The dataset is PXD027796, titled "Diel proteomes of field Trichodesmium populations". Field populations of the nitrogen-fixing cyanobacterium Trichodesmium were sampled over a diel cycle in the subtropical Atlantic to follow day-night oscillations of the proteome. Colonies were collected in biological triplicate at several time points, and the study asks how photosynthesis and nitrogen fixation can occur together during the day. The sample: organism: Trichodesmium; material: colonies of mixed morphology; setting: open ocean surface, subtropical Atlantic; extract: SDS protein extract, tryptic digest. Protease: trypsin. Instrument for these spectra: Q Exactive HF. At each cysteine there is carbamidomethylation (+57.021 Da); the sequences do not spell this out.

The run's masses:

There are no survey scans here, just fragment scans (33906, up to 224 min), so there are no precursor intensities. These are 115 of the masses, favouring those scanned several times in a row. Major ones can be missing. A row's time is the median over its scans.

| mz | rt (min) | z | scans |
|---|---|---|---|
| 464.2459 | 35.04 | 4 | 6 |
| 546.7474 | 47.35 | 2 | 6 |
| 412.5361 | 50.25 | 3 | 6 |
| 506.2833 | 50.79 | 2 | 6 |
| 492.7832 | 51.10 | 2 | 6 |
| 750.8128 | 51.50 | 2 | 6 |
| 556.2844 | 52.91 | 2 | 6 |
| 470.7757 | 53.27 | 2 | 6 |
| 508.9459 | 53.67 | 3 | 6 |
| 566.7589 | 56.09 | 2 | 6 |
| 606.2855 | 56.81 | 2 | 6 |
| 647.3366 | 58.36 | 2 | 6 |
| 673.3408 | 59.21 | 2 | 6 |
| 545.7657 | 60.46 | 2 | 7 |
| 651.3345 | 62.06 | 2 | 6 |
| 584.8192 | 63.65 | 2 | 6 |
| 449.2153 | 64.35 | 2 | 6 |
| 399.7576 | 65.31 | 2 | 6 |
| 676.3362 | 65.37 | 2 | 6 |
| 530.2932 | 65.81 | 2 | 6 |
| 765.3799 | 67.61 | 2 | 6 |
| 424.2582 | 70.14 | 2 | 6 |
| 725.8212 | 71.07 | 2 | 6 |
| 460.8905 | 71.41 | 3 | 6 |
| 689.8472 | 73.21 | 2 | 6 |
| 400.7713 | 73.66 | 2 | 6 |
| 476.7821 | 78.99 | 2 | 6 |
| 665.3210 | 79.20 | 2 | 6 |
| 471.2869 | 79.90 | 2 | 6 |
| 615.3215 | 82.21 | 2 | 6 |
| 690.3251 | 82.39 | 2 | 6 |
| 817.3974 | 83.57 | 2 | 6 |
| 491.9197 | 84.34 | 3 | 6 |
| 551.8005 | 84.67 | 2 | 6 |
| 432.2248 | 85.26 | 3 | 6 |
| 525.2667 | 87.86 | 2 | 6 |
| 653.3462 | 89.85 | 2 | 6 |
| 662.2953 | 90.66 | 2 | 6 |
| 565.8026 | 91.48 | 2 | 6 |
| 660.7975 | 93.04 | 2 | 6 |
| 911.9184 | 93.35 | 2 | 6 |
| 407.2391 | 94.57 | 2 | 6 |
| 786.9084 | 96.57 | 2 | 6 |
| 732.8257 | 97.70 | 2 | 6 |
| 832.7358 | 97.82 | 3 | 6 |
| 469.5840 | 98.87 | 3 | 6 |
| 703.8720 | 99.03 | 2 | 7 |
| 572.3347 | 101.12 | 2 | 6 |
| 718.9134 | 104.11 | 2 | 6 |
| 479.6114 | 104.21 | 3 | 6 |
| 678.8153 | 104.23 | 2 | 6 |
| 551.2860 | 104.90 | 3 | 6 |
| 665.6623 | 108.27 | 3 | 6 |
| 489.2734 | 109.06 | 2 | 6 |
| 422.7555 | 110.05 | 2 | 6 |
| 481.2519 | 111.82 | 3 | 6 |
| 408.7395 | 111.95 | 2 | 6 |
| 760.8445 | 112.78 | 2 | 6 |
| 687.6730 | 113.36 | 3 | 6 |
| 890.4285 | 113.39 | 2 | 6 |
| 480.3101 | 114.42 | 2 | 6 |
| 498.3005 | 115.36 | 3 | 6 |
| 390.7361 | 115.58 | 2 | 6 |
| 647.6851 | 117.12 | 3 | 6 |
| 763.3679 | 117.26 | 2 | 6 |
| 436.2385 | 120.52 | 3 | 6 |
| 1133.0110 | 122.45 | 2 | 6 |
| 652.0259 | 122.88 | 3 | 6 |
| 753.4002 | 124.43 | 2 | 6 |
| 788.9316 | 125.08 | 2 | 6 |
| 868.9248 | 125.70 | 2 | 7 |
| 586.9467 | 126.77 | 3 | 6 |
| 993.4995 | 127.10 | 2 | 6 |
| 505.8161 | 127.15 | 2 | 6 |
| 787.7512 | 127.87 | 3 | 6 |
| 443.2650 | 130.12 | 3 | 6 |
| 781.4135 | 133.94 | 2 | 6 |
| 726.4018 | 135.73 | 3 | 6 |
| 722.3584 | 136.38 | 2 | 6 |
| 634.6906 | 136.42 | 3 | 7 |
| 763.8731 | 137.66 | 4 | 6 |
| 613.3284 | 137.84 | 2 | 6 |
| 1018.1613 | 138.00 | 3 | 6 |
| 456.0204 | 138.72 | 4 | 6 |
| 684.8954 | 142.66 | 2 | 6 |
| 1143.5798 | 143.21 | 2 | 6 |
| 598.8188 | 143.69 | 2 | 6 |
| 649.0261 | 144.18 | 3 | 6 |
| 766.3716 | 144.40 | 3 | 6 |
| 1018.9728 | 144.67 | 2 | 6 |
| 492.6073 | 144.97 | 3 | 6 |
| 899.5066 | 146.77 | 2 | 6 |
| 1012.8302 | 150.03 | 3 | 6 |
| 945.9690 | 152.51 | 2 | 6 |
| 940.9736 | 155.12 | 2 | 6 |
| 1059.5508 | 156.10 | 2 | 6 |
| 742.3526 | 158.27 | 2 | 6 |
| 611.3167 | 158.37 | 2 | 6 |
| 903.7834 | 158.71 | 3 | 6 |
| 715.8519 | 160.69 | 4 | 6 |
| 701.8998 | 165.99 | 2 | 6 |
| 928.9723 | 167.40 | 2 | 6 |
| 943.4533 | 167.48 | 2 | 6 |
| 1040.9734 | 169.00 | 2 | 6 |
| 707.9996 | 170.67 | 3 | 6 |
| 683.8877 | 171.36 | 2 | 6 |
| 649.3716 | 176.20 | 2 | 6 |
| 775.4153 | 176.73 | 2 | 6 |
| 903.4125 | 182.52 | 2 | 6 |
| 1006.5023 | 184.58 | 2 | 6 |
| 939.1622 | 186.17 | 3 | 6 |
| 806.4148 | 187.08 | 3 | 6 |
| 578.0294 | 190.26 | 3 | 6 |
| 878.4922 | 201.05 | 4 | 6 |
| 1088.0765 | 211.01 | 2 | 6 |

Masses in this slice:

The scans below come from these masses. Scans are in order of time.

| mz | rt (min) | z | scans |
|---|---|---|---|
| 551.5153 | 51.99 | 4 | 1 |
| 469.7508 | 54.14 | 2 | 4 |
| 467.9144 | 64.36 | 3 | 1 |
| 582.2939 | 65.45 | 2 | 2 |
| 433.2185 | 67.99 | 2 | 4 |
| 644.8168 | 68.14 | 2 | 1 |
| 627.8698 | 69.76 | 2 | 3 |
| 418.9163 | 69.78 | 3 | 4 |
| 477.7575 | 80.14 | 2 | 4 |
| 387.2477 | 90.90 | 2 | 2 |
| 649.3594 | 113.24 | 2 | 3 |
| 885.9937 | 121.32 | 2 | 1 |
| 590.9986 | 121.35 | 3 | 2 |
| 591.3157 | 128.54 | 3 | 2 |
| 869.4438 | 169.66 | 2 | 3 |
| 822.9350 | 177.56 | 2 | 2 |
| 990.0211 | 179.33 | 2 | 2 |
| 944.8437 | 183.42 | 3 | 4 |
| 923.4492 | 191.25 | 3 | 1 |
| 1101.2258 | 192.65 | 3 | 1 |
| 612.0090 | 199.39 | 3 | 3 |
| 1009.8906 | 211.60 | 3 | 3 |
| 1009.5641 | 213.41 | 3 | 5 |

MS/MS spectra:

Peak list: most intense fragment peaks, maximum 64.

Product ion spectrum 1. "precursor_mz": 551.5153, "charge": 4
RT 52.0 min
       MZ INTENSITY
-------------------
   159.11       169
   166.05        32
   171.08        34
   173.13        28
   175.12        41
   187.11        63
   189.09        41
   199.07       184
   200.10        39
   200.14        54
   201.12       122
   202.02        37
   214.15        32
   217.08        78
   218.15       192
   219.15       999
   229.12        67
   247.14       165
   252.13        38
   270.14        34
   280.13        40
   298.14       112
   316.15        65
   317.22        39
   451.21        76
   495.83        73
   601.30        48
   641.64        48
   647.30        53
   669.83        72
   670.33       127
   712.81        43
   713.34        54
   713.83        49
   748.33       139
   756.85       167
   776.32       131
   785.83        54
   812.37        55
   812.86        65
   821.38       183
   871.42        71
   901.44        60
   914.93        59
Possible identities:
1. FVESVESSHGDQDRQNAVAK (highly likely)
Labelled peaks: 218.15 -> y2+; 317.22 -> y3+; 159.11 -> y3++; 601.30 -> y11++; 669.83 -> y12++; 713.34 -> y13++; 756.85 -> y14++; 821.38 -> y15++; 247.14 -> b2+; 200.14 -> y2-H2O+; 201.12 -> y2-NH3+; 812.37 -> y15-H2O++; 812.86 -> y15-NH3++; 219.15 -> a2+; 187.11 -> internal SV; 189.09 -> internal ES-CO; 199.07 -> internal ES-H2O; 217.08 -> internal ES; 229.12 -> internal VE; 298.14 -> internal VES-H2O; 316.15 -> internal VES

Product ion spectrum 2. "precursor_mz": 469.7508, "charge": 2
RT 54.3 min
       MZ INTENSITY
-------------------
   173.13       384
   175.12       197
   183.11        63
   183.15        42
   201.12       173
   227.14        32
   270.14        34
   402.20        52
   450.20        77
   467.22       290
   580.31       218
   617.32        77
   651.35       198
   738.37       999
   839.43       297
Possible identities:
1. VTSAIYER (almost certain)
Labelled peaks: 175.12 -> y1+; 467.22 -> y3+; 580.31 -> y4+; 651.35 -> y5+; 738.37 -> y6+; 839.43 -> y7+; 201.12 -> b2+; 450.20 -> y3-NH3+; 183.11 -> b2-H2O+; 270.14 -> b3-H2O+; 173.13 -> a2+

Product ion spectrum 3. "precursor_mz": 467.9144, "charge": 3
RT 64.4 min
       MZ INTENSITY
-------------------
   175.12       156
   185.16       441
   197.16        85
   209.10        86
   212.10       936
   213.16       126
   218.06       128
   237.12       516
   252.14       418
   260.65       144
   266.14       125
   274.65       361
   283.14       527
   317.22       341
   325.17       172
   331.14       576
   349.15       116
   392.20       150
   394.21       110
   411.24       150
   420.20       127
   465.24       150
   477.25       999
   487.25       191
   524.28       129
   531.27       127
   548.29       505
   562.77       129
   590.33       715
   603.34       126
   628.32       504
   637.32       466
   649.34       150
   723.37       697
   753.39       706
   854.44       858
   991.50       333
Possible identities:
1. KPNAHTYICGLK (almost certain)
Labelled peaks: 317.22 -> y3+; 477.25 -> y4+; 590.33 -> y5+; 753.39 -> y6+; 854.44 -> y7+; 991.50 -> y8+; 637.32 -> y11++; 411.24 -> b4+; 548.29 -> b5+; 274.65 -> b5++; 649.34 -> b6+; 325.17 -> b6++; 628.32 -> b11++; 487.25 -> y8-H2O++; 394.21 -> b4-NH3+; 531.27 -> b5-NH3+; 266.14 -> b5-NH3++; 562.77 -> b10-H2O++; 209.10 -> internal AH; 212.10 -> internal PN; 218.06 -> internal CG; 283.14 -> internal PNA; 331.14 -> internal ICG; 420.20 -> internal PNAH

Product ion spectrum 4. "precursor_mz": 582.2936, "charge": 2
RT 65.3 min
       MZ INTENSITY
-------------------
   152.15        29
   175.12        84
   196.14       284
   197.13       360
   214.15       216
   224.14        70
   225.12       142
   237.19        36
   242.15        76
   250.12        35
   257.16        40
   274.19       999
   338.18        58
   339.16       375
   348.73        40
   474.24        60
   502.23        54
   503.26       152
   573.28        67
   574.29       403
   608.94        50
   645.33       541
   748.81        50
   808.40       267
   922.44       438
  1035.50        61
Possible identities:
1. QLNYAANDVR (almost certain)
Labelled peaks: 175.12 -> y1+; 274.19 -> y2+; 503.26 -> y4+; 574.29 -> y5+; 645.33 -> y6+; 808.40 -> y7+; 922.44 -> y8+; 242.15 -> b2+; 257.16 -> y2-NH3+; 224.14 -> b2-H2O+; 225.12 -> b2-NH3+; 338.18 -> b3-H2O+; 339.16 -> b3-NH3+; 502.23 -> b4-NH3+; 214.15 -> a2+; 573.28 -> parent-H2O++

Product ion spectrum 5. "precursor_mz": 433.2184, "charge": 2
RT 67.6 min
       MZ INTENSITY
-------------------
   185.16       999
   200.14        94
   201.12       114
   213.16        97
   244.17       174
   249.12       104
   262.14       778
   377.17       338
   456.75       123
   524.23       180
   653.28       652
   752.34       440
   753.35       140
Possible identities:
1. IVEFDDK (almost certain)
Labelled peaks: 262.14 -> y2+; 377.17 -> y3+; 524.23 -> y4+; 653.28 -> y5+; 752.34 -> y6+; 213.16 -> b2+; 185.16 -> a2+

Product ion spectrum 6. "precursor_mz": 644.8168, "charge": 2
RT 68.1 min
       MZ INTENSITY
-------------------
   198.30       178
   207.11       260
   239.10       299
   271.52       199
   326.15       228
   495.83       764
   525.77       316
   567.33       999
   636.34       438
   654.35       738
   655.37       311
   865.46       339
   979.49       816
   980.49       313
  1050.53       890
Possible identities:
1. RPDVVSPGGNAYG (highly likely)
Labelled peaks: 239.10 -> y2+; 567.33 -> b5+; 654.35 -> b6+; 865.46 -> b9+; 979.49 -> b10+; 1050.53 -> b11+; 525.77 -> b11++; 636.34 -> b6-H2O+; 326.15 -> internal PGGN

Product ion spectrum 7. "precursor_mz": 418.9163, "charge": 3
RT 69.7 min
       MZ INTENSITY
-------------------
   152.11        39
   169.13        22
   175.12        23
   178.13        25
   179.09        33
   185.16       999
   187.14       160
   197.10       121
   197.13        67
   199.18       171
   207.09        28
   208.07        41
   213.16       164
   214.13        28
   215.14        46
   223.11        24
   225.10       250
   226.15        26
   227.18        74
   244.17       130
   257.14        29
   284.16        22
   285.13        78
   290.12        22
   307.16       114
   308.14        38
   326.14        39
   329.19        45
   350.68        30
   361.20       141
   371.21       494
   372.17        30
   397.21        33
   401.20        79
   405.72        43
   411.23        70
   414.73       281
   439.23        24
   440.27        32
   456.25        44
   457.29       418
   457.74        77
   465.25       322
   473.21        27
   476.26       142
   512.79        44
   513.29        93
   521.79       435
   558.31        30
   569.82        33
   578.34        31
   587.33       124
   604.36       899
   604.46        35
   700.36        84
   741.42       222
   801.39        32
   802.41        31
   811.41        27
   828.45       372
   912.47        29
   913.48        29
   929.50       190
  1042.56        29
Possible identities:
1. VILTSHFGRPK (almost certain)
Labelled peaks: 244.17 -> y2+; 457.29 -> y4+; 604.36 -> y5+; 741.42 -> y6+; 371.21 -> y6++; 828.45 -> y7+; 414.73 -> y7++; 929.50 -> y8+; 465.25 -> y8++; 521.79 -> y9++; 578.34 -> y10++; 213.16 -> b2+; 226.15 -> y2-H2O+; 440.27 -> y4-NH3+; 587.33 -> y5-NH3+; 811.41 -> y7-NH3+; 405.72 -> y7-H2O++; 912.47 -> y8-NH3+; 456.25 -> y8-H2O++; 512.79 -> y9-H2O++; 569.82 -> y10-NH3++; 185.16 -> a2+; 187.14 -> internal LT-CO; 197.10 -> internal SH-CO; 197.13 -> internal LT-H2O; 199.18 -> internal IL-CO; 207.09 -> internal SH-H2O; 214.13 -> internal GR; 215.14 -> internal LT; 225.10 -> internal SH; 227.18 -> internal IL; 257.14 -> internal HF-CO; 285.13 -> internal HF; 308.14 -> internal TSH-H2O; 326.14 -> internal TSH; 361.20 -> internal FGR; 372.17 -> internal SHF; 439.23 -> internal LTSH; 473.21 -> internal TSHF

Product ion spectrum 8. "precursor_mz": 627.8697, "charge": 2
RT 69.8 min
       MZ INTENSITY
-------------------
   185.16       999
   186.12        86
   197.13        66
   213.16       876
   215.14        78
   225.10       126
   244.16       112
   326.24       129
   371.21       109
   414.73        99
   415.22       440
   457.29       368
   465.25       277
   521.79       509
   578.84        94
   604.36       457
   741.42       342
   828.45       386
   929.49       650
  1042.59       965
The same neutral mass as scan 7, in a different charge state and at about the same time. Shared peaks include that scan's y5+, y6+, y6++, y7+, y7++, y8+, y8++ and y9++.
Possible identities:
1. VILTSHFGRPK (almost certain)
Labelled peaks: 244.16 -> y2+; 457.29 -> y4+; 604.36 -> y5+; 741.42 -> y6+; 371.21 -> y6++; 828.45 -> y7+; 414.73 -> y7++; 929.49 -> y8+; 465.25 -> y8++; 1042.59 -> y9+; 521.79 -> y9++; 213.16 -> b2+; 326.24 -> b3+; 185.16 -> a2+; 197.13 -> internal LT-H2O; 215.14 -> internal LT; 225.10 -> internal SH

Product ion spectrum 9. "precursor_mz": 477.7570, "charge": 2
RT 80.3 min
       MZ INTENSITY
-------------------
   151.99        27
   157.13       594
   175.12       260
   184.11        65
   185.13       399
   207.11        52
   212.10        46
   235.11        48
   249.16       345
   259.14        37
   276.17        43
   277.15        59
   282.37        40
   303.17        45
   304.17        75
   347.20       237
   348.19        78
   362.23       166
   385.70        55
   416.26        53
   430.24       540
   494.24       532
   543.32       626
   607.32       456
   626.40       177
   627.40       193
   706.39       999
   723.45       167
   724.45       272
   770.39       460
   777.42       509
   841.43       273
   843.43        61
Possible identities:
1. LAYLM[Oxidation]ATR (almost certain)
Labelled peaks: 175.12 -> y1+; 276.17 -> y2+; 347.20 -> y3+; 494.24 -> y4+; 607.32 -> y5+; 304.17 -> y5++; 770.39 -> y6+; 385.70 -> y6++; 841.43 -> y7+; 185.13 -> b2+; 348.19 -> b3+; 259.14 -> y2-NH3+; 430.24 -> y4-CH4SO+; 543.32 -> y5-CH4SO+; 706.39 -> y6-CH4SO+; 777.42 -> y7-CH4SO+; 157.13 -> a2+; 207.11 -> internal AY-CO; 235.11 -> internal AY; 249.16 -> internal YL-CO; 277.15 -> internal YL

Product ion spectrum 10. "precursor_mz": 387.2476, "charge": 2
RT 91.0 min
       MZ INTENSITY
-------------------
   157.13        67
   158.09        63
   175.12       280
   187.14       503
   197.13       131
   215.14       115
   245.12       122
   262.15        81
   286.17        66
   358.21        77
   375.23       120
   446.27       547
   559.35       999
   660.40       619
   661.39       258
Possible identities:
1. LTLAISR (less likely)
2. LTLALSR (less likely)
3. TILALSR (less likely)
Labelled peaks (first sequence): 175.12 -> y1+; 262.15 -> y2+; 375.23 -> y3+; 446.27 -> y4+; 559.35 -> y5+; 660.40 -> y6+; 215.14 -> b2+; 158.09 -> y1-NH3+; 245.12 -> y2-NH3+; 358.21 -> y3-NH3+; 197.13 -> b2-H2O+; 187.14 -> a2+; 286.17 -> internal TLA

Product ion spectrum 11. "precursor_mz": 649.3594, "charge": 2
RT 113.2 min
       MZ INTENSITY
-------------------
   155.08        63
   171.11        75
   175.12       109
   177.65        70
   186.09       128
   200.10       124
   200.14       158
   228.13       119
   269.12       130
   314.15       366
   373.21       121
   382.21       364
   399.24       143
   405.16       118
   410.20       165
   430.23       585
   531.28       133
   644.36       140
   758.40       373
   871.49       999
Possible identities:
1. AGANIINLTGPEK (almost certain)
Labelled peaks: 373.21 -> y3+; 430.23 -> y4+; 531.28 -> y5+; 644.36 -> y6+; 758.40 -> y7+; 871.49 -> y8+; 200.10 -> b3+; 314.15 -> b4+; 410.20 -> b5-NH3+; 155.08 -> internal GP; 186.09 -> internal AN; 200.14 -> internal NI-CO; 228.13 -> internal NI

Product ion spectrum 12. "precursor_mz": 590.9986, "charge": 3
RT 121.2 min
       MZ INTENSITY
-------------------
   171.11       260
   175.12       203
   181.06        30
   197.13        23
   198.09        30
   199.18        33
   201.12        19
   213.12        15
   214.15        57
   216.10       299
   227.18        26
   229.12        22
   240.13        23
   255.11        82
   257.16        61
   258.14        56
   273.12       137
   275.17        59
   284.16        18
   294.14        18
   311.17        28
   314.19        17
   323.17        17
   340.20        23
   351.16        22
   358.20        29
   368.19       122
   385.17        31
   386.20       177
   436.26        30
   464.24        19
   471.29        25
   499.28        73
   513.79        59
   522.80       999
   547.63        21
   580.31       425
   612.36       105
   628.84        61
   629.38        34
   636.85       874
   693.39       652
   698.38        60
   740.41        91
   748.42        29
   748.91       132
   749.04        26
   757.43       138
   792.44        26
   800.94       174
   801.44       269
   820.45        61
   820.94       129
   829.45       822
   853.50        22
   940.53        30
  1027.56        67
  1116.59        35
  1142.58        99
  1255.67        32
Possible identities:
1. IGSQIIDSSLQGQLRR (almost certain)
Labelled peaks: 175.12 -> y1+; 629.38 -> y5+; 522.80 -> y9++; 580.31 -> y10++; 636.85 -> y11++; 693.39 -> y12++; 800.94 -> y14++; 829.45 -> y15++; 171.11 -> b2+; 258.14 -> b3+; 386.20 -> b4+; 499.28 -> b5+; 314.19 -> y2-NH3+; 612.36 -> y5-NH3+; 740.41 -> y6-NH3+; 853.50 -> y7-NH3+; 940.53 -> y8-NH3+; 1027.56 -> y9-NH3+; 513.79 -> y9-H2O++; 1142.58 -> y10-NH3+; 1255.67 -> y11-NH3+; 748.42 -> y13-H2O++; 748.91 -> y13-NH3++; 820.45 -> y15-H2O++; 820.94 -> y15-NH3++; 240.13 -> b3-H2O+; 368.19 -> b4-H2O+; 358.20 -> a4+; 471.29 -> a5+; 198.09 -> internal SQ-H2O; 199.18 -> internal II-CO; 201.12 -> internal SL; 216.10 -> internal SQ; 227.18 -> internal II; 229.12 -> internal ID; 255.11 -> internal GSQ-H2O; 273.12 -> internal GSQ; 801.44 -> y14++ 13C

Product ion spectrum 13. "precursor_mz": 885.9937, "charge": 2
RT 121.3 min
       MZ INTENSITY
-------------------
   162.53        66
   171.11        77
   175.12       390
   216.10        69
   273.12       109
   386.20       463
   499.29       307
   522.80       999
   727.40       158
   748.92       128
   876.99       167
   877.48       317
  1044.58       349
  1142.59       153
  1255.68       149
Same neutral mass as scan 12, in a different charge state and at about the same time. Shared peaks include scan 12's b2+, b4+, b5+, y1+ and y9++.
Possible identities:
1. IGSQIIDSSLQGQLRR (highly likely)
Labelled peaks: 175.12 -> y1+; 1044.58 -> y9+; 522.80 -> y9++; 171.11 -> b2+; 386.20 -> b4+; 499.29 -> b5+; 727.40 -> b7+; 1142.59 -> b11+; 1255.68 -> y11-NH3+; 748.92 -> y13-NH3++; 876.99 -> parent-H2O++; 877.48 -> parent-NH3++; 216.10 -> internal SQ; 273.12 -> internal GSQ

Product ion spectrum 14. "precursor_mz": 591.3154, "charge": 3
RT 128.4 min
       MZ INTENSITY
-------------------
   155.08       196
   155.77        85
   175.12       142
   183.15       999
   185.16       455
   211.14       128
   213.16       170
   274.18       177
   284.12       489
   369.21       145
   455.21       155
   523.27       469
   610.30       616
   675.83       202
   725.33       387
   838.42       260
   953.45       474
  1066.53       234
Possible identities: not identified

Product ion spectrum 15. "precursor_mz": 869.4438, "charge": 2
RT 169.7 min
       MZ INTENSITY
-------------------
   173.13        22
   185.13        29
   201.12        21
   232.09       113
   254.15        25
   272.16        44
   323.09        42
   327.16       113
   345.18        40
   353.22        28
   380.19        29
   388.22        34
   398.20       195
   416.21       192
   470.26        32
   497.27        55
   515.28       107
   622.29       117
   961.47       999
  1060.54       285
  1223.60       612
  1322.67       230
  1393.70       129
Possible identities:
1. SGSLAVYVPLEGGFEGR (highly likely)
Labelled peaks: 622.29 -> y6+; 961.47 -> y9+; 1060.54 -> y10+; 1223.60 -> y11+; 1322.67 -> y12+; 1393.70 -> y13+; 232.09 -> b3+; 345.18 -> b4+; 416.21 -> b5+; 515.28 -> b6+; 327.16 -> b4-H2O+; 398.20 -> b5-H2O+; 497.27 -> b6-H2O+; 388.22 -> a5+; 173.13 -> internal SL-CO; 185.13 -> internal LA; 201.12 -> internal SL; 254.15 -> internal SLA-H2O; 272.16 -> internal SLA

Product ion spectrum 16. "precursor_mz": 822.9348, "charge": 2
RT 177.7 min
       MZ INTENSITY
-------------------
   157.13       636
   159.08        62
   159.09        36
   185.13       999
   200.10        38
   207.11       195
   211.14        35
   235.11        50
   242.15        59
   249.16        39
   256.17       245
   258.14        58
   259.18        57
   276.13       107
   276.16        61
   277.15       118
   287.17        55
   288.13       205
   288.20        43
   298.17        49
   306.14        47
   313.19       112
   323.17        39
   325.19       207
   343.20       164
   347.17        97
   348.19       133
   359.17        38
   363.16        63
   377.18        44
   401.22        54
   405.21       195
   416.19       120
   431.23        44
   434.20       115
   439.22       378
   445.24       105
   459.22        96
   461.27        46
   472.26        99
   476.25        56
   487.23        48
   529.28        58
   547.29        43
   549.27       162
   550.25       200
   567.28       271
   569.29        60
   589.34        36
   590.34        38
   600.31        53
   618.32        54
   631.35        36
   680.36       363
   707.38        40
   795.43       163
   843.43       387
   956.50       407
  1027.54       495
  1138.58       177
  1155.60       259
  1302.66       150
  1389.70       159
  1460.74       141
Possible identities:
1. ALASFQALYLQYEK (almost certain)
Labelled peaks: 276.16 -> y2+; 439.22 -> y3+; 567.28 -> y4+; 680.36 -> y5+; 843.43 -> y6+; 956.50 -> y7+; 1027.54 -> y8+; 1155.60 -> y9+; 1302.66 -> y10+; 1389.70 -> y11+; 1460.74 -> y12+; 185.13 -> b2+; 256.17 -> b3+; 343.20 -> b4+; 618.32 -> b6+; 258.14 -> y2-H2O+; 549.27 -> y4-H2O+; 550.25 -> y4-NH3+; 1138.58 -> y9-NH3+; 569.29 -> y9-H2O++; 325.19 -> b4-H2O+; 472.26 -> b5-H2O+; 600.31 -> b6-H2O+; 157.13 -> a2+; 159.08 -> internal AS; 200.10 -> internal QA; 207.11 -> internal SF-CO; 235.11 -> internal SF; 242.15 -> internal LQ; 249.16 -> internal LY-CO; 276.13 -> internal FQ; 277.15 -> internal LY; 288.13 -> internal ASF-H2O; 306.14 -> internal ASF; 313.19 -> internal QAL; 347.17 -> internal FQA; 348.19 -> internal ALY; 363.16 -> internal SFQ; 405.21 -> internal YLQ; 434.20 -> internal ASFQ; 461.27 -> internal ALYL; 476.25 -> internal QALY

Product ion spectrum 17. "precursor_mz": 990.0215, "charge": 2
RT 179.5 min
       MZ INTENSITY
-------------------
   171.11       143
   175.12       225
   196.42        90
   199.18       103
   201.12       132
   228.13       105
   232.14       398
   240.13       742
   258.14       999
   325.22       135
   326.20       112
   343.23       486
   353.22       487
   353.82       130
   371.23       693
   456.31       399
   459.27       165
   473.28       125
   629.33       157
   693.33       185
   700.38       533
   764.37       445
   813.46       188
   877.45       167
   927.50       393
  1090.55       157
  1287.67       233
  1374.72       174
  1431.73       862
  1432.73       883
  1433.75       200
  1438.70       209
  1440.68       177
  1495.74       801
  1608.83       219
Possible identities:
1. IGSLLGSFNVNIASM[Oxidation]QVGR (about even)
2. LGSLLGSFNVNIASM[Oxidation]QVGR (about even)
These differ only by I and L, which have the same mass.
Labelled peaks (first sequence): 175.12 -> y1+; 232.14 -> y2+; 459.27 -> y4+; 693.33 -> y6+; 764.37 -> y7+; 877.45 -> y8+; 1090.55 -> y10+; 1438.70 -> y13+; 1495.74 -> y14+; 1608.83 -> y15+; 171.11 -> b2+; 258.14 -> b3+; 371.23 -> b4+; 629.33 -> y6-CH4SO+; 700.38 -> y7-CH4SO+; 813.46 -> y8-CH4SO+; 927.50 -> y9-CH4SO+; 1287.67 -> y12-CH4SO+; 1374.72 -> y13-CH4SO+; 1431.73 -> y14-CH4SO+; 240.13 -> b3-H2O+; 353.22 -> b4-H2O+; 343.23 -> a4+; 201.12 -> internal SL; 228.13 -> internal NI; 1432.73 -> y14-CH4SO+ 13C

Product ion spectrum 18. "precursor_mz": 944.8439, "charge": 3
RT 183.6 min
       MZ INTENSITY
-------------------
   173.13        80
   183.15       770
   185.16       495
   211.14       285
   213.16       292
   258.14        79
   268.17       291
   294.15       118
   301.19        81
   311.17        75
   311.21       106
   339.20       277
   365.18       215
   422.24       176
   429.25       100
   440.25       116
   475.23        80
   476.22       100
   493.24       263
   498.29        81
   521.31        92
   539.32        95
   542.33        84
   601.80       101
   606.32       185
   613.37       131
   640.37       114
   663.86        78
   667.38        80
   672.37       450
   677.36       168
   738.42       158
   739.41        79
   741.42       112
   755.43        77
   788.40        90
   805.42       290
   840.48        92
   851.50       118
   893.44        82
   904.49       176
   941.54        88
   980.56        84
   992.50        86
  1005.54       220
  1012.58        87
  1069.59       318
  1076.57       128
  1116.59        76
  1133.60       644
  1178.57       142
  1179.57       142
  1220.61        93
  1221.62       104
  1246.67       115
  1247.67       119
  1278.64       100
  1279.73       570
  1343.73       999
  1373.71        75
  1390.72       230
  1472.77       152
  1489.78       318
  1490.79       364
Possible identities:
1. VLN[Deamidated]GLKETYNSLGVPIGATVQAIQAM[Oxidation]K (highly likely)
Labelled peaks: 294.15 -> y2+; 365.18 -> y3+; 493.24 -> y4+; 606.32 -> y5+; 677.36 -> y6+; 805.42 -> y7+; 904.49 -> y8+; 1005.54 -> y9+; 1076.57 -> y10+; 1246.67 -> y12+; 1343.73 -> y13+; 672.37 -> y13++; 213.16 -> b2+; 498.29 -> b5+; 755.43 -> b7+; 1220.61 -> b11+; 1390.72 -> b13+; 1489.78 -> b14+; 301.19 -> y3-CH4SO+; 429.25 -> y4-CH4SO+; 475.23 -> y4-H2O+; 476.22 -> y4-NH3+; 542.33 -> y5-CH4SO+; 613.37 -> y6-CH4SO+; 741.42 -> y7-CH4SO+; 788.40 -> y7-NH3+; 941.54 -> y9-CH4SO+; 1012.58 -> y10-CH4SO+; 1069.59 -> y11-CH4SO+; 1279.73 -> y13-CH4SO+; 640.37 -> y13-CH4SO++; 601.80 -> b11-H2O++; 1472.77 -> b14-NH3+; 185.16 -> a2+; 183.15 -> internal PI-CO; 211.14 -> internal PI; 258.14 -> internal KE; 268.17 -> internal PIG; 339.20 -> internal PIGA; 440.25 -> internal PIGAT; 539.32 -> internal PIGATV; 1221.62 -> b11+ 13C; 1247.67 -> y12+ 13C; 1490.79 -> b14+ 13C

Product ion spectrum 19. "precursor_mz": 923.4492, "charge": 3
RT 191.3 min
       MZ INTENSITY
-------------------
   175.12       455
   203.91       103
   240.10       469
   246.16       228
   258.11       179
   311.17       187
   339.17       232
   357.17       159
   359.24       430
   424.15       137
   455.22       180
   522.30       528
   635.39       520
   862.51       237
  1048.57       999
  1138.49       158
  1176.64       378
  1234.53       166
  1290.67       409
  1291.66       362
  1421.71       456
Possible identities:
1. EQVFEM[Oxidation]PTGGAAIMNQGENLLYLAR (almost certain)
Labelled peaks: 175.12 -> y1+; 246.16 -> y2+; 359.24 -> y3+; 522.30 -> y4+; 635.39 -> y5+; 862.51 -> y7+; 1048.57 -> y9+; 1176.64 -> y10+; 1290.67 -> y11+; 1421.71 -> y12+; 258.11 -> b2+; 357.17 -> b3+; 1234.53 -> b12+; 240.10 -> b2-H2O+; 339.17 -> b3-H2O+; 424.15 -> internal FEM[Oxidation]; 455.22 -> internal PTGGAA

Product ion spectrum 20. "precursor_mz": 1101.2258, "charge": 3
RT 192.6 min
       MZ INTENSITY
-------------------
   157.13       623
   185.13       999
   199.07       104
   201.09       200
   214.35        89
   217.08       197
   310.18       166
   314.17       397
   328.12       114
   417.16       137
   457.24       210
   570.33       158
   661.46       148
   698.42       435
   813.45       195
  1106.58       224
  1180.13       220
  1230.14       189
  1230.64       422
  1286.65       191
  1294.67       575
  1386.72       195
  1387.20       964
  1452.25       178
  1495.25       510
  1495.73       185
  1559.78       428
Possible identities:
1. IAESEGQQTFNILDRTDDTLQLDKLFYK (highly likely)
Labelled peaks: 310.18 -> y2+; 457.24 -> y3+; 570.33 -> y4+; 698.42 -> y5+; 813.45 -> y6+; 1230.14 -> y20++; 1386.72 -> y23++; 185.13 -> b2+; 314.17 -> b3+; 157.13 -> a2+; 199.07 -> internal ES-H2O; 201.09 -> internal AE; 217.08 -> internal ES; 1230.64 -> y20++ 13C

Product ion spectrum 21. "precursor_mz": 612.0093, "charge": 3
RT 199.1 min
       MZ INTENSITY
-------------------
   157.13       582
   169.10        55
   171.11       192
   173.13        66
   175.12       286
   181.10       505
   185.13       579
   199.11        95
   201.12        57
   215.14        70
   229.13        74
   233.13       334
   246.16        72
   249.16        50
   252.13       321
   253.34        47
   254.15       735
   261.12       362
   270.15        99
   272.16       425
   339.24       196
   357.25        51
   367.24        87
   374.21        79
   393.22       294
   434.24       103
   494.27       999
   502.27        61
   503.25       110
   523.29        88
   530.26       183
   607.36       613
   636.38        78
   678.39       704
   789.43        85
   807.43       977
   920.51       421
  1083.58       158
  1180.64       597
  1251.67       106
Possible identities: no reliable match

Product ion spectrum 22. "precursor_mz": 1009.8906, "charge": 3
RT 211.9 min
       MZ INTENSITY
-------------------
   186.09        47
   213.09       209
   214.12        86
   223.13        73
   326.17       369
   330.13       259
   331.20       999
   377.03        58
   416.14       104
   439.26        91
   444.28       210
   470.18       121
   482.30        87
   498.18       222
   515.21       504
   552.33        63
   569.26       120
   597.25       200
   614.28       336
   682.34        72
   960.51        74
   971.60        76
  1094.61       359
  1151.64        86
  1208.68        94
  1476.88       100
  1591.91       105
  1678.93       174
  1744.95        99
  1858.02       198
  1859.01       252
Possible identities:
1. VDDANVIIPDILASN[Deamidated]GVIHVIDSVIIPSK (more likely than not)
Labelled peaks: 331.20 -> y3+; 444.28 -> y4+; 1476.88 -> y14+; 1591.91 -> y15+; 1678.93 -> y16+; 1094.61 -> y21++; 330.13 -> b3+; 515.21 -> b5+; 614.28 -> b6+; 498.18 -> b5-NH3+; 597.25 -> b6-NH3+; 186.09 -> internal AN; 213.09 -> internal PD; 214.12 -> internal NV; 326.17 -> internal IPD; 416.14 -> internal DDAN; 439.26 -> internal IIPD

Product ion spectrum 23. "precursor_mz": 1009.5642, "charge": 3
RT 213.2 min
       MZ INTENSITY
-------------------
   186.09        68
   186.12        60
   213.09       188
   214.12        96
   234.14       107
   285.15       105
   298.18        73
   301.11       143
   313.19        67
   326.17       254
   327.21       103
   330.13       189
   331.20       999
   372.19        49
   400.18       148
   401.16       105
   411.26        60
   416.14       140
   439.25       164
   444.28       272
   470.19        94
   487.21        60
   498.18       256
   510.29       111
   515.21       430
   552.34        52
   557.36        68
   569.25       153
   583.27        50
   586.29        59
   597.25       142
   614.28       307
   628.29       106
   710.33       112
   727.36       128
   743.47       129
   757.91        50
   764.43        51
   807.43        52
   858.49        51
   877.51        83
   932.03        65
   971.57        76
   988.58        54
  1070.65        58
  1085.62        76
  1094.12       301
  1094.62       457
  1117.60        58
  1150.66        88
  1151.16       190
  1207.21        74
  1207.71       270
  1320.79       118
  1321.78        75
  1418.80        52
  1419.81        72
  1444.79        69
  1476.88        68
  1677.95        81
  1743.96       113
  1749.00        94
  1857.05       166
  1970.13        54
Possible identities:
1. VDDANVIIPDILASNGVIHVIDSVIIPSK (almost certain)
Labelled peaks: 234.14 -> y2+; 331.20 -> y3+; 444.28 -> y4+; 557.36 -> y5+; 743.47 -> y7+; 858.49 -> y8+; 971.57 -> y9+; 1070.65 -> y10+; 1207.71 -> y11+; 1320.79 -> y12+; 1476.88 -> y14+; 1677.95 -> y16+; 1749.00 -> y17+; 1094.12 -> y21++; 1150.66 -> y22++; 1207.21 -> y23++; 330.13 -> b3+; 401.16 -> b4+; 515.21 -> b5+; 614.28 -> b6+; 727.36 -> b7+; 313.19 -> y3-H2O+; 1085.62 -> y21-NH3++; 498.18 -> b5-NH3+; 597.25 -> b6-NH3+; 710.33 -> b7-NH3+; 487.21 -> a5+; 586.29 -> a6+; 186.09 -> internal AN; 186.12 -> internal NV-CO; 213.09 -> internal PD; 214.12 -> internal NV; 285.15 -> internal ANV; 298.18 -> internal IPS; 301.11 -> internal DAN; 326.17 -> internal IPD; 400.18 -> internal DANV; 411.26 -> internal IIPS; 416.14 -> internal DDAN; 439.25 -> internal IIPD; 510.29 -> internal PDILA; 1094.62 -> y21++ 13C; 1151.16 -> y22++ 13C

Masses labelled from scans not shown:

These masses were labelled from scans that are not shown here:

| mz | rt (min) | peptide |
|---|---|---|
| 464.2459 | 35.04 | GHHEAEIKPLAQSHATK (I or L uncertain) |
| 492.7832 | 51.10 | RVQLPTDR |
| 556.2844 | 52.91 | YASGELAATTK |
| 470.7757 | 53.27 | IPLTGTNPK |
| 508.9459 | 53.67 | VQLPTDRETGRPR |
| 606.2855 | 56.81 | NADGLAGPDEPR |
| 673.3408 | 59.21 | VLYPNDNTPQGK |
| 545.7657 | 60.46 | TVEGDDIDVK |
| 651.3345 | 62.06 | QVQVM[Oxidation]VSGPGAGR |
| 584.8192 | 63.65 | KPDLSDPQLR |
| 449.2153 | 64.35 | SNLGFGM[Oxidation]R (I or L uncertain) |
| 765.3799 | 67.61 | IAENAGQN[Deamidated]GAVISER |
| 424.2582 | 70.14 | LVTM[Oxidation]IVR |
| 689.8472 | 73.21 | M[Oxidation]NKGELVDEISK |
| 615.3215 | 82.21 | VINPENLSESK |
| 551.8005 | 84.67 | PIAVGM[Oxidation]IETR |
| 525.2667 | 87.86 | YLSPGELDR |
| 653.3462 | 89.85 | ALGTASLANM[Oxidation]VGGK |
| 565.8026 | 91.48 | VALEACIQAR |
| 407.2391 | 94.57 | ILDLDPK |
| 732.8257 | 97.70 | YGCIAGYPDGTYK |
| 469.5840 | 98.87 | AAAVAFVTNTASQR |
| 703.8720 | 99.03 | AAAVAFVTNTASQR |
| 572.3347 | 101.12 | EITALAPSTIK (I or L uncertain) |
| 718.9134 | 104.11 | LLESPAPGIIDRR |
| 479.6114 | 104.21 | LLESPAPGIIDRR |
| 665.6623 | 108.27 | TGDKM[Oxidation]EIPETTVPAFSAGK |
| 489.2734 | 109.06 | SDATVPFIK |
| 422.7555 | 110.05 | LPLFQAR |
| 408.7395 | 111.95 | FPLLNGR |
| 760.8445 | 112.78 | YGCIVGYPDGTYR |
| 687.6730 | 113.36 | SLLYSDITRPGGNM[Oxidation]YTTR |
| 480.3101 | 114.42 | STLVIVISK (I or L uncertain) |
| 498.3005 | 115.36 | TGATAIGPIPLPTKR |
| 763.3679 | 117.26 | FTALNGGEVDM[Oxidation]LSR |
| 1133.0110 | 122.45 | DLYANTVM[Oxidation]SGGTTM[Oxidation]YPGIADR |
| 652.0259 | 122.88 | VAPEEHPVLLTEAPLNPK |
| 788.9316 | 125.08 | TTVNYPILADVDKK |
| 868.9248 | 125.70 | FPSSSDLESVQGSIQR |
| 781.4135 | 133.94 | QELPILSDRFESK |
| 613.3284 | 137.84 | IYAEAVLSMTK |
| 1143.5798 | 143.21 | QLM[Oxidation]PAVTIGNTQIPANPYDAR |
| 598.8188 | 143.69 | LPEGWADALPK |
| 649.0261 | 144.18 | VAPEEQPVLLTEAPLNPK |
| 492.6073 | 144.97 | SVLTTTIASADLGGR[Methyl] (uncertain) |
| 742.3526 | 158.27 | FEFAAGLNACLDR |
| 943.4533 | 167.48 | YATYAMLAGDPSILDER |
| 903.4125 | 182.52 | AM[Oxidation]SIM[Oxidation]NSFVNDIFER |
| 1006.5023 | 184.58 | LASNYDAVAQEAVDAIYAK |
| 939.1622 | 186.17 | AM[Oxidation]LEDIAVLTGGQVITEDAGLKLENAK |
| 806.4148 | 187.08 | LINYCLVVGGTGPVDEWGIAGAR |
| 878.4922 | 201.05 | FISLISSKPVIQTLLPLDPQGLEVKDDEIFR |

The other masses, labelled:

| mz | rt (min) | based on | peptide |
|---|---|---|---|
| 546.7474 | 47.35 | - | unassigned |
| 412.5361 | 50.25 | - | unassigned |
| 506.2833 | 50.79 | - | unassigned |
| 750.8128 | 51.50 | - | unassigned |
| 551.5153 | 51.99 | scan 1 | FVESVESSHGDQDRQNAVAK |
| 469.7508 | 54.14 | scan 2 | VTSAIYER |
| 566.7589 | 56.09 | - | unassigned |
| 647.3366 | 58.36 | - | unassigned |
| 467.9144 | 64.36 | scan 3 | KPNAHTYICGLK |
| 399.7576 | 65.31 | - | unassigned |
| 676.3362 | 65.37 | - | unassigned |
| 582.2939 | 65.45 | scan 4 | QLNYAANDVR |
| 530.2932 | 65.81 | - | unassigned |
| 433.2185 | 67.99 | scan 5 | IVEFDDK |
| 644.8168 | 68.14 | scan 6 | RPDVVSPGGNAYG |
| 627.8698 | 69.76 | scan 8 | VILTSHFGRPK |
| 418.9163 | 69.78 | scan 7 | VILTSHFGRPK |
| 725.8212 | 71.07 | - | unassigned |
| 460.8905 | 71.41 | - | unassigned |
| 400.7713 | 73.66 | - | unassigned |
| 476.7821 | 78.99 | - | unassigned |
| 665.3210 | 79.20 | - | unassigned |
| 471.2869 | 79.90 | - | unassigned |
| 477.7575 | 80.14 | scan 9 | LAYLM[Oxidation]ATR |
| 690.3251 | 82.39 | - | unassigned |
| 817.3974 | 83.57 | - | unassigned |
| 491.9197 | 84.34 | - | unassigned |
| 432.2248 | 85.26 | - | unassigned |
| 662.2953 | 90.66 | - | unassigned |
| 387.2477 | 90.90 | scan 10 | LTLAISR (only a guess) |
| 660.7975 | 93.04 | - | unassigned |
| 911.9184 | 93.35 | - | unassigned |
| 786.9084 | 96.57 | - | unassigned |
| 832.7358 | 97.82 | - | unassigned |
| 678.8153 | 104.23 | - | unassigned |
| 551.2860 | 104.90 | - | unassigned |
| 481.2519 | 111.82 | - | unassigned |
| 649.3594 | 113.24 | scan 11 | AGANIINLTGPEK |
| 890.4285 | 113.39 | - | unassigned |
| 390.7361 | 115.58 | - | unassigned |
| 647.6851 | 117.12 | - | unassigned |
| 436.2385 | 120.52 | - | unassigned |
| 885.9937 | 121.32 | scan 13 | IGSQIIDSSLQGQLRR |
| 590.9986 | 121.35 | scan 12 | IGSQIIDSSLQGQLRR |
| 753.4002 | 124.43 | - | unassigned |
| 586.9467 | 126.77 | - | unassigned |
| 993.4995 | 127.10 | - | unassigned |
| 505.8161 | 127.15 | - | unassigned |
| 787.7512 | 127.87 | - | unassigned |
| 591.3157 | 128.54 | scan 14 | unassigned |
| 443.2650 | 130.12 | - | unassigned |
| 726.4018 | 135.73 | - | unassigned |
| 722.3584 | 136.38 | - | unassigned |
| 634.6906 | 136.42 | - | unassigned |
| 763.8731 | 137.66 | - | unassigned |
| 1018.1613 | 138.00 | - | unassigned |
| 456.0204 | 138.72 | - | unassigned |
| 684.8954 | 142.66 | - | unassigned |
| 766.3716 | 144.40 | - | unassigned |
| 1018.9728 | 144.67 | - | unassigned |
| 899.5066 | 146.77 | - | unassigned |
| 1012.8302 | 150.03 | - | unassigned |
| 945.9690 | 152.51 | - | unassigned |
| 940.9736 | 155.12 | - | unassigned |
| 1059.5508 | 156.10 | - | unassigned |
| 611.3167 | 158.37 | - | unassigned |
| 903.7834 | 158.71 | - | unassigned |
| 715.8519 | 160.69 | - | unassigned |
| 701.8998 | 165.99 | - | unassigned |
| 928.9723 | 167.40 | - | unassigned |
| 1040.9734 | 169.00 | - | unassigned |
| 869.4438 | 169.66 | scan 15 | SGSLAVYVPLEGGFEGR |
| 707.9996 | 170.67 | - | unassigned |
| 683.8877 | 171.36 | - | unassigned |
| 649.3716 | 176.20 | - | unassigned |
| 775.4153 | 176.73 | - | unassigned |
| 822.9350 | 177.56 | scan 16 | ALASFQALYLQYEK |
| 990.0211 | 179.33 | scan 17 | IGSLLGSFNVNIASM[Oxidation]QVGR (I or L uncertain) |
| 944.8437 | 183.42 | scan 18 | VLN[Deamidated]GLKETYNSLGVPIGATVQAIQAM[Oxidation]K |
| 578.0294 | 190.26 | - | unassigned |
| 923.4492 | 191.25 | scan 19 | EQVFEM[Oxidation]PTGGAAIMNQGENLLYLAR |
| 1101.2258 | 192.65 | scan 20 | IAESEGQQTFNILDRTDDTLQLDKLFYK |
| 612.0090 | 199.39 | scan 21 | unassigned |
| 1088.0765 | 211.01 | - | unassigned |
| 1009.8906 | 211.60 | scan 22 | VDDANVIIPDILASN[Deamidated]GVIHVIDSVIIPSK (uncertain) |
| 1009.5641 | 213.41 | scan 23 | VDDANVIIPDILASNGVIHVIDSVIIPSK |